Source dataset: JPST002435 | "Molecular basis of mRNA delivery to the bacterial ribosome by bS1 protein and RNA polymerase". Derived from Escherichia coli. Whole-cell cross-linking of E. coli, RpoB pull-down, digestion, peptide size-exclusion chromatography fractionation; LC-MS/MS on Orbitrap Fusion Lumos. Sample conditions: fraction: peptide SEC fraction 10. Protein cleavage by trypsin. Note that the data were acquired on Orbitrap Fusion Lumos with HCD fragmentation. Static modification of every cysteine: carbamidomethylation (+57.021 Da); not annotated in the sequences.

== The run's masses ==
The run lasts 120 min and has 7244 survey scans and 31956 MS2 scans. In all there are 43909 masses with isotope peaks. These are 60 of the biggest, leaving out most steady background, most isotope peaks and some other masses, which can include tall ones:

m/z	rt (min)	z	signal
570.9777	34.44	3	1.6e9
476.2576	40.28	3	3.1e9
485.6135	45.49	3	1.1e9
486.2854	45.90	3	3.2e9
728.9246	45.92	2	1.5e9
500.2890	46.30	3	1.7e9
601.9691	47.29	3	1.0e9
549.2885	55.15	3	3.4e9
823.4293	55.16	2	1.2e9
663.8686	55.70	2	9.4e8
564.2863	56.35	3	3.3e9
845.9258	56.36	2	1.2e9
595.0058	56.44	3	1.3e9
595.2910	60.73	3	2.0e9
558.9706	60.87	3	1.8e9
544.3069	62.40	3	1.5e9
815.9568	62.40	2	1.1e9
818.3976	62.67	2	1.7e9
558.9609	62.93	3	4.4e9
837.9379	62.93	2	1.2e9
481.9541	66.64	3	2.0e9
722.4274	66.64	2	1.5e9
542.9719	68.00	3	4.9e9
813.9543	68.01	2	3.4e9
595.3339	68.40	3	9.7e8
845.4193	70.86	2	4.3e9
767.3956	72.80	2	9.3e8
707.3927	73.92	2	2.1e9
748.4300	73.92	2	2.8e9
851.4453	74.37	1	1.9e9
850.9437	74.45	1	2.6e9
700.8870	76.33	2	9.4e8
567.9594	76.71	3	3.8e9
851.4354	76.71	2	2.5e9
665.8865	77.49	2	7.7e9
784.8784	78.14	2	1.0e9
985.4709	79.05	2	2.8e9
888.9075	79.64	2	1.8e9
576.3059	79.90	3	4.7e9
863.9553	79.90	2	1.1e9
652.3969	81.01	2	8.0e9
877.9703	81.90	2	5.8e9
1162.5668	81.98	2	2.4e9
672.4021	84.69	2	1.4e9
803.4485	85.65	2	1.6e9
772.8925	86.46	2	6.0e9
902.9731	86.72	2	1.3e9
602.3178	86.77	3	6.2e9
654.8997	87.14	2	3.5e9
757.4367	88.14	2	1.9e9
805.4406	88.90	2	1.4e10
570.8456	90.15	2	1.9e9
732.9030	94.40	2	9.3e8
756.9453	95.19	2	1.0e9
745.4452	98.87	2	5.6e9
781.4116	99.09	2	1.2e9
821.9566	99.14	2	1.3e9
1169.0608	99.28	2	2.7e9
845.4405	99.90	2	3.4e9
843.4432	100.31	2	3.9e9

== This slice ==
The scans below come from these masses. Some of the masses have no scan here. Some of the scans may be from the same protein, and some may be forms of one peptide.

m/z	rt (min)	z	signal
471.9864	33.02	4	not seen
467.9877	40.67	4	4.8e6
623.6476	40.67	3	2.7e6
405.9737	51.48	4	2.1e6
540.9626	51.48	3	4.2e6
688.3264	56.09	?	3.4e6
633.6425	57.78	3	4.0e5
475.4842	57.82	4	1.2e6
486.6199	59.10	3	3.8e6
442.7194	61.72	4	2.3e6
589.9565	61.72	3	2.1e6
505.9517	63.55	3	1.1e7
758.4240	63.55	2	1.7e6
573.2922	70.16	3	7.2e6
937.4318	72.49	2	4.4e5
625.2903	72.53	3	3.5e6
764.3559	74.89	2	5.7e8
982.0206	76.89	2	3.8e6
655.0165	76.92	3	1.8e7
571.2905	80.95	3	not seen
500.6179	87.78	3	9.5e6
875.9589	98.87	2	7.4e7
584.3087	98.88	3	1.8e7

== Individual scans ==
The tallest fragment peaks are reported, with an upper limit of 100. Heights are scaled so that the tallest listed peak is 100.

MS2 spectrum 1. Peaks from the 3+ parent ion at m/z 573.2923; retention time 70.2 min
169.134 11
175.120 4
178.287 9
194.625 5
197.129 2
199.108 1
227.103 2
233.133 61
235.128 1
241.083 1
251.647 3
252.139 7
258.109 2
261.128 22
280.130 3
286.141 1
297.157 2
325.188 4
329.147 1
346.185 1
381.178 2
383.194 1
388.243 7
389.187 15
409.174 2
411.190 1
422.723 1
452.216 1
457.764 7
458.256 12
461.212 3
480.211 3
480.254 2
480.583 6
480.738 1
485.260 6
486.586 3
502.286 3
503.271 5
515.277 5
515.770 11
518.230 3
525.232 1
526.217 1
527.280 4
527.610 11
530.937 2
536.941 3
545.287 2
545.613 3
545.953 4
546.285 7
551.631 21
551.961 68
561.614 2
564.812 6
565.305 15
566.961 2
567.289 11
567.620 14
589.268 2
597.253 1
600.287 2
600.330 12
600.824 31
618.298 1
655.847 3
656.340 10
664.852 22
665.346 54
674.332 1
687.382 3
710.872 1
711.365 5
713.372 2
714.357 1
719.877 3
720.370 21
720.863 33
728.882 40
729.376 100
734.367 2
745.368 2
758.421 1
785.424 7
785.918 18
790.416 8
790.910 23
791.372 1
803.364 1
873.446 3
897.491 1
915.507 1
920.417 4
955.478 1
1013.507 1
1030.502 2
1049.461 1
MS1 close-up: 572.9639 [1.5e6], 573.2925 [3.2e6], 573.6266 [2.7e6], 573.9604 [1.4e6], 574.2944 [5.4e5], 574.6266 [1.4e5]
What each peak is: none made
Potential peptides: unassigned

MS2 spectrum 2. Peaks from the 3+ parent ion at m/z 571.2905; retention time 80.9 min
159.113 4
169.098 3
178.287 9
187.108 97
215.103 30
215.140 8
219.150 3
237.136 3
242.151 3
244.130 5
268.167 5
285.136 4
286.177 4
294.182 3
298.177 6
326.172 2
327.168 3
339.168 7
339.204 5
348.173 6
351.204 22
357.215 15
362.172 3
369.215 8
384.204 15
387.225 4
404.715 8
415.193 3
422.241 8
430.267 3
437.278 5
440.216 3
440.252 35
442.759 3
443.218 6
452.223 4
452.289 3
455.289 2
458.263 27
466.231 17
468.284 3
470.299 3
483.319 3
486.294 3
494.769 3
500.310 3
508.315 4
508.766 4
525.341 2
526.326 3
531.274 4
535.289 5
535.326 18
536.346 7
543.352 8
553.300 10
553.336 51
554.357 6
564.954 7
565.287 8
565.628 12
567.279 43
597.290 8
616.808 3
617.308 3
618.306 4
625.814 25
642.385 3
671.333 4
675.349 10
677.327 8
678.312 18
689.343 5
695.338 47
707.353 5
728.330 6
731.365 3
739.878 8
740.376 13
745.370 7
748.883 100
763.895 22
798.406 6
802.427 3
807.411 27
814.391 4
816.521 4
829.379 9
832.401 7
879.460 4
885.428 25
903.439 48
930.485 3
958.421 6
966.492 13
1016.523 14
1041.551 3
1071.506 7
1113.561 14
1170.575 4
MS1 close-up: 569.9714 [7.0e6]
What each peak is: none made
Potential peptides: unidentified

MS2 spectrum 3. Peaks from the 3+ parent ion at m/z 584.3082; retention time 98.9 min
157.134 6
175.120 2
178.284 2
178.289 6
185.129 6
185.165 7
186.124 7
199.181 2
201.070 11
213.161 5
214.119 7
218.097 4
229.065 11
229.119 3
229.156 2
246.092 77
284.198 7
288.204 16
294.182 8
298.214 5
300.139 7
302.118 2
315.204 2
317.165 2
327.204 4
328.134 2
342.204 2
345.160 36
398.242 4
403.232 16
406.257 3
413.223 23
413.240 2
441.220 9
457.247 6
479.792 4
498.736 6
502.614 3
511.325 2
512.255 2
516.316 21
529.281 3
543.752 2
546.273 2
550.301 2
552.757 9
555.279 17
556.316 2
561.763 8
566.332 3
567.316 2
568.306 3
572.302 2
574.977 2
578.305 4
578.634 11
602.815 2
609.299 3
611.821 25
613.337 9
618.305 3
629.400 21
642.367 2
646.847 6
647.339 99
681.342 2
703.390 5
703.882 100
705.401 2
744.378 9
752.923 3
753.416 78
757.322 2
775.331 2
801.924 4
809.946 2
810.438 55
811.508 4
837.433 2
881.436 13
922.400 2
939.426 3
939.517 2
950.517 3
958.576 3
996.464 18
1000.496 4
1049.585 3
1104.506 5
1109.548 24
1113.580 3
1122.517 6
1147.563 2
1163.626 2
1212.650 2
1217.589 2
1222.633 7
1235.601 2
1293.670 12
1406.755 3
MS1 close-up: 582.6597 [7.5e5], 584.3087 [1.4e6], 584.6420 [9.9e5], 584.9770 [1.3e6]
What each peak is:
m/z 294.18: y2 +FK
m/z 457.25: y3 +Y
m/z 556.32: y4 +V
m/z 613.34: y5 +G
m/z 744.38: y6 +M
m/z 881.44: y7 +H
m/z 441.22: y7^2
m/z 996.46: y8 +N(deam)
m/z 498.74: y8^2
m/z 1109.55: y9 +L
m/z 555.28: y9^2
m/z 1222.63: y10 +I
m/z 611.82: y10^2
m/z 1293.67: y11 +A
m/z 647.34: y11^2
m/z 1406.76: y12 +I
m/z 703.88: y12^2
m/z 753.42: y13^2 +V
m/z 502.61: y13^3
m/z 810.44: y14^2 +N
m/z 246.09: b2 +MN
m/z 345.16: b3 +V
m/z 529.28: b5 +IA
m/z 642.37: b6 +I
m/z 801.92: y14-NH3^2
m/z 229.07: b2-NH3
m/z 328.13: b3-NH3
m/z 512.26: b5-NH3
m/z 218.10: a2
m/z 317.17: a3
m/z 578.31: precursor-H2O^3
m/z 578.63: precursor-NH3^3
m/z 157.13: IA-CO internal
m/z 185.13: IA internal
m/z 185.17: VI-CO internal
m/z 186.12: NV-CO internal
m/z 213.16: VI internal
m/z 214.12: NV internal
m/z 229.12: LN(deam) internal
m/z 284.20: VIA internal
m/z 298.21: IAI internal
m/z 327.20: NVI internal
m/z 342.20: ILN(deam) internal
m/z 398.24: NVIA internal
m/z 413.24: AILN(deam) internal
Potential peptides: {"MNVIAILN(deam)HMGVYFK": "99%"}
Protein: Inducible lysine decarboxylase (cadA, P0A9H4)

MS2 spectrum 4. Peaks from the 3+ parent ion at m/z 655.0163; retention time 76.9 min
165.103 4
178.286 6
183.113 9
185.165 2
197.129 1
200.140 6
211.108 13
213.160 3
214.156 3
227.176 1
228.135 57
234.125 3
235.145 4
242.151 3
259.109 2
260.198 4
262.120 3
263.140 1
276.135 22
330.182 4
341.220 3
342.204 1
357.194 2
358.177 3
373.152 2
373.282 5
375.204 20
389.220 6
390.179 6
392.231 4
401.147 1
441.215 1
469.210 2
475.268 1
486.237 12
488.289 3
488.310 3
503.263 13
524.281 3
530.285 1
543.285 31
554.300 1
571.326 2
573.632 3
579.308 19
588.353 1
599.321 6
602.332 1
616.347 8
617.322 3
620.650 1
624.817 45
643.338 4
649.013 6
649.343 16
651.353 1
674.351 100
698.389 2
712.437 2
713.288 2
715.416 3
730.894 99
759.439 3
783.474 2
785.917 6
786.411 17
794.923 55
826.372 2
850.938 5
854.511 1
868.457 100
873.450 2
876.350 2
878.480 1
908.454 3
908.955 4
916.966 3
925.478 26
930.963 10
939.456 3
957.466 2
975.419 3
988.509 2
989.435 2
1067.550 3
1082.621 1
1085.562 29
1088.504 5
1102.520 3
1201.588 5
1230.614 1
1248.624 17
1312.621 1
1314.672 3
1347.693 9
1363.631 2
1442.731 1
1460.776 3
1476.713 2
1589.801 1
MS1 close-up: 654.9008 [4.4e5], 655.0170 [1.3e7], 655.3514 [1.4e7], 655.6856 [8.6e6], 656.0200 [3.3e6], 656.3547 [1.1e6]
What each peak is:
m/z 260.20: y2 +LK
m/z 373.28: y3 +L
m/z 488.31: y4 +D
m/z 759.44: y6 +RD
m/z 988.51: y8 +ND
m/z 1085.56: y9 +P
m/z 543.29: y9^2
m/z 1248.62: y10 +Y
m/z 624.82: y10^2
m/z 1347.69: y11 +V
m/z 674.35: y11^2
m/z 1460.78: y12 +I
m/z 730.89: y12^2
m/z 794.92: y13^2 +Q
m/z 530.29: y13^3
m/z 868.46: y14^2 +F
m/z 579.31: y14^3
m/z 925.48: y15^2 +N
m/z 617.32: y15^3
m/z 228.14: b2 +LN
m/z 375.20: b3 +F
m/z 503.26: b4 +Q
m/z 616.35: b5 +I
m/z 715.42: b6 +V
m/z 878.48: b7 +Y
m/z 1067.55: y9-H2O
m/z 1230.61: y10-H2O
m/z 785.92: y13-H2O^2
m/z 786.41: y13-NH3^2
m/z 916.97: y15-NH3^2
m/z 211.11: b2-NH3
m/z 357.19: b3-H2O
m/z 358.18: b3-NH3
m/z 486.24: b4-NH3
m/z 599.32: b5-NH3
m/z 698.39: b6-NH3
m/z 200.14: a2
m/z 475.27: a4
m/z 588.35: a5
m/z 649.01: precursor-H2O^3
m/z 649.34: precursor-NH3^3
m/z 185.17: IV-CO internal
m/z 213.16: IV internal
m/z 214.16: QI-CO internal
m/z 227.18: LL internal
m/z 234.13: NF-CO internal
m/z 235.15: VY-CO internal
m/z 242.15: QI internal
m/z 262.12: NF internal
m/z 263.14: VY internal
m/z 276.14: FQ internal
m/z 341.22: QIV internal
m/z 342.20: DLL internal
m/z 389.22: FQI internal
m/z 390.18: NFQ internal
m/z 488.29: FQIV internal
m/z 713.29: PNDRDD internal
Potential peptides: {"LNFQIVYPNDRDDLLK": "99%"}
Protein: Inducible lysine decarboxylase (cadA, P0A9H4)

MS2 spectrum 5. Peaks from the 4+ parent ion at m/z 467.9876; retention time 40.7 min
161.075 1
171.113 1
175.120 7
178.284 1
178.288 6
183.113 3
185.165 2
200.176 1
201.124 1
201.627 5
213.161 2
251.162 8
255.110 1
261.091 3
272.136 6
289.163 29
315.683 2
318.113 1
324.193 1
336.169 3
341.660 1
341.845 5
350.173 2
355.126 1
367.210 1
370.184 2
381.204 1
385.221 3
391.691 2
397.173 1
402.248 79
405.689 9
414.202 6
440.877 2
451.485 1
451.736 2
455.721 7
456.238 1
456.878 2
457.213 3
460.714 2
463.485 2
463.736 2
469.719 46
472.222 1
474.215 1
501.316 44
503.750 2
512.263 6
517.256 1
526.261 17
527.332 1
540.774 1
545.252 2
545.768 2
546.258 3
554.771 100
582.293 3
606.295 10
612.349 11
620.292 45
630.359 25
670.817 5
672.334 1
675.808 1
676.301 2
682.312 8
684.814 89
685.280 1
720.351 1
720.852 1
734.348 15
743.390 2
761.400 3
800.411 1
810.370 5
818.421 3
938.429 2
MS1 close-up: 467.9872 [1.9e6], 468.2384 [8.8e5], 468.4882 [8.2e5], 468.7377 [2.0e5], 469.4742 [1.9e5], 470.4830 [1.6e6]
What each peak is:
m/z 175.12: y1 +R
m/z 289.16: y2 +N
m/z 402.25: y3 +L
m/z 201.63: y3^2
m/z 501.32: y4 +V
m/z 251.16: y4^2
m/z 630.36: y5 +E
m/z 315.68: y5^2
m/z 761.40: y6 +M
m/z 381.20: y6^2
m/z 818.42: y7 +G
m/z 474.22: b4
m/z 545.25: b5 +A
m/z 682.31: b6 +H
m/z 341.66: b6^2
m/z 810.37: b7 +Q
m/z 405.69: b7^2
m/z 938.43: b8 +Q
m/z 469.72: b8^2
m/z 526.26: b9^2 +I
m/z 554.77: b10^2 +G
m/z 370.18: b10^3
m/z 620.29: b11^2 +M
m/z 684.81: b12^2 +E
m/z 456.88: b12^3
m/z 734.35: b13^2 +V
m/z 272.14: y2-NH3
m/z 385.22: y3-NH3
m/z 612.35: y5-H2O
m/z 743.39: y6-H2O
m/z 800.41: y7-H2O
m/z 397.17: b7-NH3^2
m/z 460.71: b8-H2O^2
m/z 517.26: b9-H2O^2
m/z 545.77: b10-H2O^2
m/z 546.26: b10-NH3^2
m/z 675.81: b12-H2O^2
m/z 676.30: b12-NH3^2
m/z 463.49: precursor-H2O^4
m/z 463.74: precursor-NH3^4
m/z 171.11: IG internal
m/z 185.17: VL-CO internal
m/z 213.16: VL internal
m/z 261.09: EM internal
m/z 318.11: GME internal
m/z 457.21: b12^3 13C
Potential peptides: {"GREMAHQQIGMEVLNR": "99%"}
Protein: Translation initiation factor IF-3 (infC, P0A709)

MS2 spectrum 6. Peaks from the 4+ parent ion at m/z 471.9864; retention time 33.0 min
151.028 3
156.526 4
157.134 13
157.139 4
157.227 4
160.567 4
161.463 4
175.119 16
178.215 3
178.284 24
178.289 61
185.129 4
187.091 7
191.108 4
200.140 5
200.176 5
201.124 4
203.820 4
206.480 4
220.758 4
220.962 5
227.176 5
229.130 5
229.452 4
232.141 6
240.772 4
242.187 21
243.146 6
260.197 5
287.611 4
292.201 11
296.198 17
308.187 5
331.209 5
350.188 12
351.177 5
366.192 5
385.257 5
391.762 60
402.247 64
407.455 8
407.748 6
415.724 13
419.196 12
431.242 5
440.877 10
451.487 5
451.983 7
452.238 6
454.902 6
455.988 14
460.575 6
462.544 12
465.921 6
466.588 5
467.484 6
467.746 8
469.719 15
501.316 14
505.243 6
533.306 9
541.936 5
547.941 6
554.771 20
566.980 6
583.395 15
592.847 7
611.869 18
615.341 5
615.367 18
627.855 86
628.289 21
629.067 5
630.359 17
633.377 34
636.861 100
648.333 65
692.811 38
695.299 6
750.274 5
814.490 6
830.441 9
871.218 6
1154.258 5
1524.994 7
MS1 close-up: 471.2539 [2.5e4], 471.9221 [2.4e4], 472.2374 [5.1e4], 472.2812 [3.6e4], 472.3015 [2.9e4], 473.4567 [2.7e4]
Relative to scan 5, the neutral mass is about 16.00 Da heavier. Shared peaks include that scan's b8^2, b10^2, y1, y3, y4 and y5. Moved by the same mass, divided by the ion's charge: scan 5's b11^2 to 628.29, b12^2 to 692.81.
What each peak is:
m/z 175.12: y1 +R
m/z 402.25: y3 +LN
m/z 501.32: y4 +V
m/z 630.36: y5 +E
m/z 469.72: b8^2
m/z 351.18: b9^3 +I
m/z 554.77: b10^2 +G
m/z 628.29: b11^2 +M(ox)
m/z 419.20: b11^3
m/z 692.81: b12^2 +E
m/z 455.99: precursor-CH4SO^4
m/z 467.48: precursor-H2O^4
Potential peptides: {"GREMAHQQIGM(ox)EVLNR": "90%"}
Protein: Translation initiation factor IF-3 (infC, P0A709)

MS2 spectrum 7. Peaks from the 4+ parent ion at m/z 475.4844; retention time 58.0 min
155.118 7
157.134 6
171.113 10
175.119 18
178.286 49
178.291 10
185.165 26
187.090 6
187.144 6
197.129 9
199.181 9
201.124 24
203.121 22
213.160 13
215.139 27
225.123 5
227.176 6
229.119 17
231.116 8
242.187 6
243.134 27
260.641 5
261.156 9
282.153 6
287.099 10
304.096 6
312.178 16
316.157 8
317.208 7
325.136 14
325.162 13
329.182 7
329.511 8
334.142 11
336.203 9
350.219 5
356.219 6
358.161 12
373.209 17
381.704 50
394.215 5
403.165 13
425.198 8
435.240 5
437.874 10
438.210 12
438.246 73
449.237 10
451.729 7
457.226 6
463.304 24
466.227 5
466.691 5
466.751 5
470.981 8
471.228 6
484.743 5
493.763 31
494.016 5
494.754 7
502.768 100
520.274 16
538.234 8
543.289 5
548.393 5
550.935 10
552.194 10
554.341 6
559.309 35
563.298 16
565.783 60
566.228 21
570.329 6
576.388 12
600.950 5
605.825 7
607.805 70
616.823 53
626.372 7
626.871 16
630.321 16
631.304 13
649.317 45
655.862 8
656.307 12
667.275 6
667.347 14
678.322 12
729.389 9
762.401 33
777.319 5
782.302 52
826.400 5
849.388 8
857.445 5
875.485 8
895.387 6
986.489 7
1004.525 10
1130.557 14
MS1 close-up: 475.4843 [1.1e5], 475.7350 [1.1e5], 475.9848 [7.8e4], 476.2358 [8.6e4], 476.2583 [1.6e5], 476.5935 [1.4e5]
What each peak is:
m/z 175.12: y1 +R
m/z 312.18: y2 +H
m/z 449.24: y3 +H
m/z 225.12: y3^2
m/z 520.27: y4 +A
m/z 260.64: y4^2
m/z 649.32: y5 +E
m/z 325.16: y5^2
m/z 762.40: y6 +I
m/z 381.70: y6^2
m/z 875.49: y7 +I
m/z 438.25: y7^2
m/z 1004.53: y8 +E
m/z 502.77: y8^2
m/z 559.31: y9^2 +I
m/z 373.21: y9^3
m/z 616.82: y10^2 +D
m/z 667.35: y11^2 +T
m/z 231.12: b2 +VM
m/z 403.17: b4 +GD
m/z 566.23: b5 +Y
m/z 667.28: b6 +T
m/z 782.30: b7 +D
m/z 895.39: b8 +I
m/z 631.30: y5-H2O
m/z 316.16: y5-H2O^2
m/z 493.76: y8-H2O^2
m/z 203.12: a2
m/z 538.23: a5
m/z 470.98: precursor-H2O^4
m/z 471.23: precursor-NH3^4
m/z 199.18: II-CO internal
m/z 201.12: DI-CO internal
m/z 215.14: IE-CO internal
m/z 227.18: II internal
m/z 229.12: DI internal
m/z 243.13: IE internal
m/z 304.10: MGD internal
m/z 356.22: IEI internal
m/z 358.16: DIE internal
Potential peptides: {"VMGDYTDIEIIEAHHR": "99%"}
Protein: 4-hydroxy-tetrahydrodipicolinate reductase (dapB, P04036)

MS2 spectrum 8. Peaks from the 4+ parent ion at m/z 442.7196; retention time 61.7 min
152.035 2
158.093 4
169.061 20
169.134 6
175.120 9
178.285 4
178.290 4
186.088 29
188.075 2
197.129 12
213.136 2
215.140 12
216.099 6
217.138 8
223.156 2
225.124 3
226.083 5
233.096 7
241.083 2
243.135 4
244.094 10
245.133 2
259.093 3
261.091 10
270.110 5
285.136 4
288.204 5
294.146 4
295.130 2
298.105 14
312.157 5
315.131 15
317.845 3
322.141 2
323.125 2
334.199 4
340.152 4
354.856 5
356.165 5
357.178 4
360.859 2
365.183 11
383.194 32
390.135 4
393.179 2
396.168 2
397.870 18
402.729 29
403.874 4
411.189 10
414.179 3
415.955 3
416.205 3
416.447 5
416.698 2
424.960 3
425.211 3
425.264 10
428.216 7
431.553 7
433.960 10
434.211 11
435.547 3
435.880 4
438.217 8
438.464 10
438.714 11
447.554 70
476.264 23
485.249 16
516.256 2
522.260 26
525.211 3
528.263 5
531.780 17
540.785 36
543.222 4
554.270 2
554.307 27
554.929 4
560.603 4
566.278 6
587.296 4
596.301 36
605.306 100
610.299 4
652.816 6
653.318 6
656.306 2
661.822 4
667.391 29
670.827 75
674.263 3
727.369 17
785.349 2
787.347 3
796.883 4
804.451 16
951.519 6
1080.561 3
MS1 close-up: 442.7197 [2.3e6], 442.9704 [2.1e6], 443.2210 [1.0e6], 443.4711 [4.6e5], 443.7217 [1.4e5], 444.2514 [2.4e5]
What each peak is:
m/z 175.12: y1 +R
m/z 288.20: y2 +L
m/z 425.26: y3 +H
m/z 213.14: y3^2
m/z 554.31: y4 +E
m/z 667.39: y5 +I
m/z 334.20: y5^2
m/z 804.45: y6 +H
m/z 402.73: y6^2
m/z 951.52: y7 +F
m/z 476.26: y7^2
m/z 317.85: y7^3
m/z 1080.56: y8 +E
m/z 540.79: y8^2
m/z 360.86: y8^3
m/z 605.31: y9^2 +E
m/z 403.87: y9^3
m/z 670.83: y10^2 +M
m/z 447.55: y10^3
m/z 727.37: y11^2 +L
m/z 485.25: y11^3
m/z 528.26: y12^3 +E
m/z 566.28: y13^3 +N
m/z 424.96: y13^4
m/z 186.09: b2 +AN
m/z 315.13: b3 +E
m/z 428.22: b4 +L
m/z 531.78: y8-H2O^2
m/z 596.30: y9-H2O^2
m/z 661.82: y10-H2O^2
m/z 169.06: b2-NH3
m/z 298.11: b3-NH3
m/z 411.19: b4-NH3
m/z 158.09: a2
m/z 438.22: precursor-H2O^4
m/z 438.46: precursor-NH3^4
m/z 215.14: EL-CO internal
m/z 216.10: NE-CO internal
m/z 217.14: LM-CO internal
m/z 225.12: EL-H2O internal
m/z 226.08: NE-H2O internal
m/z 233.10: ME-CO internal
m/z 241.08: EE-H2O internal
m/z 243.14: EL internal
m/z 244.09: NE internal
m/z 245.13: LM internal
m/z 259.09: EE internal
m/z 261.09: ME internal
m/z 285.14: FH internal
m/z 357.18: NEL internal
m/z 390.14: MEE internal
m/z 396.17: EFH-H2O internal
m/z 414.18: EFH internal
m/z 543.22: EEFH internal
m/z 425.21: y13^4 13C
m/z 438.71: precursor-NH3^4 13C
Potential peptides: {"ANELMEEFHIEHLR": "99%"}
Protein: Lipopolysaccharide export system ATP-binding protein LptB (lptB, P0A9V3)

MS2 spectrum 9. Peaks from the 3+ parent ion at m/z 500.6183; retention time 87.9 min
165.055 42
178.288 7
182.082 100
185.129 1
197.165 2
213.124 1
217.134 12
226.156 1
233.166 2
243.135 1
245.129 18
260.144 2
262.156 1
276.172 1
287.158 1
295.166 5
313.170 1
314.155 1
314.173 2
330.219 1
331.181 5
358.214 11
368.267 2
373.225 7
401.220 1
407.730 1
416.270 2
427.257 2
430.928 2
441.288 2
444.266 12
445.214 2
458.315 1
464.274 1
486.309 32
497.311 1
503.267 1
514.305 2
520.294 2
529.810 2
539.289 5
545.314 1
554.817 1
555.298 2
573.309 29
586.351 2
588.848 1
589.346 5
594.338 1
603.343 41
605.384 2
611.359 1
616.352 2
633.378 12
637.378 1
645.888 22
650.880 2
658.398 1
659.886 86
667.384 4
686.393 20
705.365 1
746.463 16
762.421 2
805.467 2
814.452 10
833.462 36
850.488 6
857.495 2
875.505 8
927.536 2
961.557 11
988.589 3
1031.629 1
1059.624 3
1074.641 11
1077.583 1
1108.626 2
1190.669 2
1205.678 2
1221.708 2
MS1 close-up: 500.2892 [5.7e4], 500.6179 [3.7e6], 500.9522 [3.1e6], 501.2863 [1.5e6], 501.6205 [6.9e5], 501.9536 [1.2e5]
What each peak is: none made
Potential peptides: unidentified

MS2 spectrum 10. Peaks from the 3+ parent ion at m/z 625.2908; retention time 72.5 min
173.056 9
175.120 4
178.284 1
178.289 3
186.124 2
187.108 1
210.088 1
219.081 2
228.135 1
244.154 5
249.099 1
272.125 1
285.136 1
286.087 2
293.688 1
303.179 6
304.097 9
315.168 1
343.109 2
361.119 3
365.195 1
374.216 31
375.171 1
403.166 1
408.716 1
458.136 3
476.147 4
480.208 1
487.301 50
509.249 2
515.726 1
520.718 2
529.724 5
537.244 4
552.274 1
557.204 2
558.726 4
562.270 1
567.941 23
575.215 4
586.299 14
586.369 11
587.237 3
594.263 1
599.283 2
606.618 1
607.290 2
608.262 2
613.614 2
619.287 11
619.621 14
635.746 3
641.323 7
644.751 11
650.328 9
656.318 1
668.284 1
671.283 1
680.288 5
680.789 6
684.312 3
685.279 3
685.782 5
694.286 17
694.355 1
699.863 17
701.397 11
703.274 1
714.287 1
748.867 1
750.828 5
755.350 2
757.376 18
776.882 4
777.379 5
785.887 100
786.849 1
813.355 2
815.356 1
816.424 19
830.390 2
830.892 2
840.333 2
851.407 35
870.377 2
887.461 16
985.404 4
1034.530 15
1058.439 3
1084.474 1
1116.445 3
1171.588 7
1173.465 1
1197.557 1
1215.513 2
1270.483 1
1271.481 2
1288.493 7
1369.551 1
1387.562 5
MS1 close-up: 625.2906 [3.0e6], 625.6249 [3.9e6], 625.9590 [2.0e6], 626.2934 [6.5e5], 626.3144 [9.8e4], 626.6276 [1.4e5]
What each peak is:
m/z 175.12: y1 +R
m/z 303.18: y2 +Q
m/z 374.22: y3 +A
m/z 487.30: y4 +I
m/z 244.15: y4^2
m/z 586.37: y5 +V
m/z 293.69: y5^2
m/z 701.40: y6 +D
m/z 816.42: y7 +D
m/z 408.72: y7^2
m/z 887.46: y8 +A
m/z 1034.53: y9 +F
m/z 1171.59: y10 +H
m/z 586.30: y10^2
m/z 650.33: y11^2 +Q
m/z 699.86: y12^2 +V
m/z 757.38: y13^2 +D
m/z 785.89: y14^2 +G
m/z 851.41: y15^2 +M
m/z 567.94: y15^3
m/z 173.06: b2 +GD
m/z 304.10: b3 +M
m/z 361.12: b4 +G
m/z 476.15: b5 +D
m/z 575.22: b6 +V
m/z 703.27: b7 +Q
m/z 840.33: b8 +H
m/z 1058.44: b10 +FA
m/z 529.72: b10^2
m/z 1173.47: b11 +D
m/z 587.24: b11^2
m/z 1288.49: b12 +D
m/z 644.75: b12^2
m/z 1387.56: b13 +V
m/z 694.29: b13^2
m/z 750.83: b14^2 +I
m/z 641.32: y11-H2O^2
m/z 748.87: y13-NH3^2
m/z 776.88: y14-H2O^2
m/z 777.38: y14-NH3^2
m/z 286.09: b3-H2O
m/z 343.11: b4-H2O
m/z 458.14: b5-H2O
m/z 557.20: b6-H2O
m/z 520.72: b10-H2O^2
m/z 1270.48: b12-H2O
m/z 635.75: b12-H2O^2
m/z 1369.55: b13-H2O
m/z 685.28: b13-H2O^2
m/z 619.29: precursor-H2O^3
m/z 619.62: precursor-NH3^3
m/z 228.14: VQ internal
m/z 272.13: GDV internal
m/z 285.14: HF internal
m/z 365.20: VQH internal
m/z 403.17: MGDV internal
m/z 685.78: b13-H2O^2 13C
m/z 1271.48: b12-H2O 13C
Potential peptides: {"GDMGDVQHFADDVIAQR": "99%"}
Protein: Nickel-responsive regulator (nikR, P0A6Z8)

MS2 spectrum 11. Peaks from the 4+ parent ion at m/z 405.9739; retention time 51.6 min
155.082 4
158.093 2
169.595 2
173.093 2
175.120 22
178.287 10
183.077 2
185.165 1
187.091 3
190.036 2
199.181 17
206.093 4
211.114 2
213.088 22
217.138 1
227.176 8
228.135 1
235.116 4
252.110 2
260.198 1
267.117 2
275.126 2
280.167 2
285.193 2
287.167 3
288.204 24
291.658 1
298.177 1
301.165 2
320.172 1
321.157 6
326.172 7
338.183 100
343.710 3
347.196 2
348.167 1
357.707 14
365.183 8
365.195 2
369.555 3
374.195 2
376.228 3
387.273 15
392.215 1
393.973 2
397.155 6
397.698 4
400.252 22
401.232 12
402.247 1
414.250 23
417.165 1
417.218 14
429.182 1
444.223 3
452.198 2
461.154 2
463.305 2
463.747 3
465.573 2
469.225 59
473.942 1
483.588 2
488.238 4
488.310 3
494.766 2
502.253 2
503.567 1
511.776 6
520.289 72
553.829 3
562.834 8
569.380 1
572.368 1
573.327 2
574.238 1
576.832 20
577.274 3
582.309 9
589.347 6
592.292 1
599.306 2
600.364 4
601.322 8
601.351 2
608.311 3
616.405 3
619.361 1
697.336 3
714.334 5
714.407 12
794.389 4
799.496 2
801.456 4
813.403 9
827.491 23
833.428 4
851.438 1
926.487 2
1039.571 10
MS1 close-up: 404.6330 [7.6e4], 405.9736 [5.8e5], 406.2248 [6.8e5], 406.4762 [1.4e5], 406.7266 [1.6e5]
What each peak is:
m/z 175.12: y1 +R
m/z 338.18: y2 +Y
m/z 169.60: y2^2
m/z 469.23: y3 +M
m/z 235.12: y3^2
m/z 582.31: y4 +L
m/z 291.66: y4^2
m/z 697.34: y5 +D
m/z 794.39: y6 +P
m/z 397.70: y6^2
m/z 465.57: y11^3
m/z 227.18: b2 +LI
m/z 463.31: b4 +VH
m/z 600.36: b5 +H
m/z 714.41: b6 +N
m/z 357.71: b6^2
m/z 827.49: b7 +L
m/z 414.25: b7^2
m/z 1039.57: b9 +PD
m/z 520.29: b9^2
m/z 347.20: b9^3
m/z 576.83: b10^2 +L
m/z 158.09: y1-NH3
m/z 320.17: y2-H2O
m/z 321.16: y2-NH3
m/z 452.20: y3-NH3
m/z 502.25: y8-H2O^2
m/z 511.78: b9-NH3^2
m/z 199.18: a2
m/z 572.37: a5
m/z 799.50: a7
m/z 213.09: PD internal
m/z 228.14: NL internal
m/z 252.11: HN internal
m/z 275.13: HH internal
m/z 326.17: LPD internal
m/z 365.20: HNL internal
m/z 374.20: VHH internal
m/z 488.24: VHHN internal
Potential peptides: {"LIVHHNLPDLMYR": "99%"}
Protein: Inducible lysine decarboxylase (cadA, P0A9H4)

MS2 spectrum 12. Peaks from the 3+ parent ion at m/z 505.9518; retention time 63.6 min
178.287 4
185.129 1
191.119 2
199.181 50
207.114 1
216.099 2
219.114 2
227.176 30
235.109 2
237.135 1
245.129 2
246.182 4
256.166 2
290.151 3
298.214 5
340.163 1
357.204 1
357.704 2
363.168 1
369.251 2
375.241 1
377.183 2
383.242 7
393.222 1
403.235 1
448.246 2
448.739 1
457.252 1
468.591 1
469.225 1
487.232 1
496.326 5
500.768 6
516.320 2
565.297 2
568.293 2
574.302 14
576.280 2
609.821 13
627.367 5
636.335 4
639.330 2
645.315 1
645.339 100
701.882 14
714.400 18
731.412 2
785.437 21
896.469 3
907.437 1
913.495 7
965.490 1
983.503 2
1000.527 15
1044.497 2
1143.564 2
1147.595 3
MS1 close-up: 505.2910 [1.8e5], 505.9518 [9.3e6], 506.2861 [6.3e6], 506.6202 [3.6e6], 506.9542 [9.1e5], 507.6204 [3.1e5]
What each peak is:
m/z 246.18: y2 +VK
m/z 383.24: y3 +H
m/z 496.33: y4 +I
m/z 627.37: y5 +M
m/z 714.40: y6 +S
m/z 357.70: y6^2
m/z 785.44: y7 +A
m/z 393.22: y7^2
m/z 913.50: y8 +Q
m/z 457.25: y8^2
m/z 1000.53: y9 +S
m/z 500.77: y9^2
m/z 1147.60: y10 +F
m/z 574.30: y10^2
m/z 609.82: y11^2 +A
m/z 645.34: y12^2 +A
m/z 701.88: y13^2 +L
m/z 227.18: b2 +LL
m/z 298.21: b3 +A
m/z 369.25: b4 +A
m/z 516.32: b5 +F
m/z 731.41: b7 +SQ
m/z 896.47: y8-NH3
m/z 448.25: y8-H2O^2
m/z 448.74: y8-NH3^2
m/z 983.50: y9-NH3
m/z 565.30: y10-H2O^2
m/z 636.34: y12-H2O^2
m/z 199.18: a2
m/z 185.13: LA internal
m/z 191.12: AF-CO internal
m/z 207.11: FS-CO internal
m/z 216.10: SQ internal
m/z 219.11: AF internal
m/z 235.11: FS internal
m/z 237.14: HV internal
m/z 256.17: LAA internal
m/z 290.15: AAF internal
m/z 363.17: FSQ internal
m/z 377.18: AAFS internal
m/z 403.24: LAAF internal
m/z 469.23: SMIH internal
Potential peptides: {"LLAAFSQASMIHVK": "99%"}
Protein: Inducible lysine decarboxylase (cadA, P0A9H4)

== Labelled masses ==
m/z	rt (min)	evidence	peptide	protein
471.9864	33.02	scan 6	GREMAHQQIGM(ox)EVLNR	infC
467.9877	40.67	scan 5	GREMAHQQIGMEVLNR	infC
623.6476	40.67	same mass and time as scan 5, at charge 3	GREMAHQQIGMEVLNR	infC
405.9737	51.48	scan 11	LIVHHNLPDLMYR	cadA
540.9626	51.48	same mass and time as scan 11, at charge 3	LIVHHNLPDLMYR	cadA
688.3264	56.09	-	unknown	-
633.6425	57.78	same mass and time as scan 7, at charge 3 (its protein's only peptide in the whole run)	VMGDYTDIEIIEAHHR	dapB (rests on one peptide)
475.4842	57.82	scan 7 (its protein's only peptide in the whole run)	VMGDYTDIEIIEAHHR	dapB (rests on one peptide)
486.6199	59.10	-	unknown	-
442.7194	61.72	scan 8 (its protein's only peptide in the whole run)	ANELMEEFHIEHLR	lptB (rests on one peptide)
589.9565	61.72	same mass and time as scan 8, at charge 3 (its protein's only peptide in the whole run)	ANELMEEFHIEHLR	lptB (rests on one peptide)
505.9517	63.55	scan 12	LLAAFSQASMIHVK	cadA
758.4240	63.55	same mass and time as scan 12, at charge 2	LLAAFSQASMIHVK	cadA
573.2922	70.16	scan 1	unknown	-
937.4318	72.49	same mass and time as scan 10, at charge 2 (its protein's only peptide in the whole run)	GDMGDVQHFADDVIAQR	nikR (rests on one peptide)
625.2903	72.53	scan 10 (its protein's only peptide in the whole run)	GDMGDVQHFADDVIAQR	nikR (rests on one peptide)
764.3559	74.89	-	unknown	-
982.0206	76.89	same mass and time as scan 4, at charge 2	LNFQIVYPNDRDDLLK	cadA
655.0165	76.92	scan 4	LNFQIVYPNDRDDLLK	cadA
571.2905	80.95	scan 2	unknown	-
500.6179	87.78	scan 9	unknown	-
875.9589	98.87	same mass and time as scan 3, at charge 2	MNVIAILN(deam)HMGVYFK	cadA
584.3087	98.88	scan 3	MNVIAILN(deam)HMGVYFK	cadA

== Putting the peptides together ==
- Scans 3, 4, 11 and 12: 4 peptides of Inducible lysine decarboxylase (cadA, P0A9H4). These scans cover residues 1-15, 29-44, 368-381 and 596-608 of its 715 residues.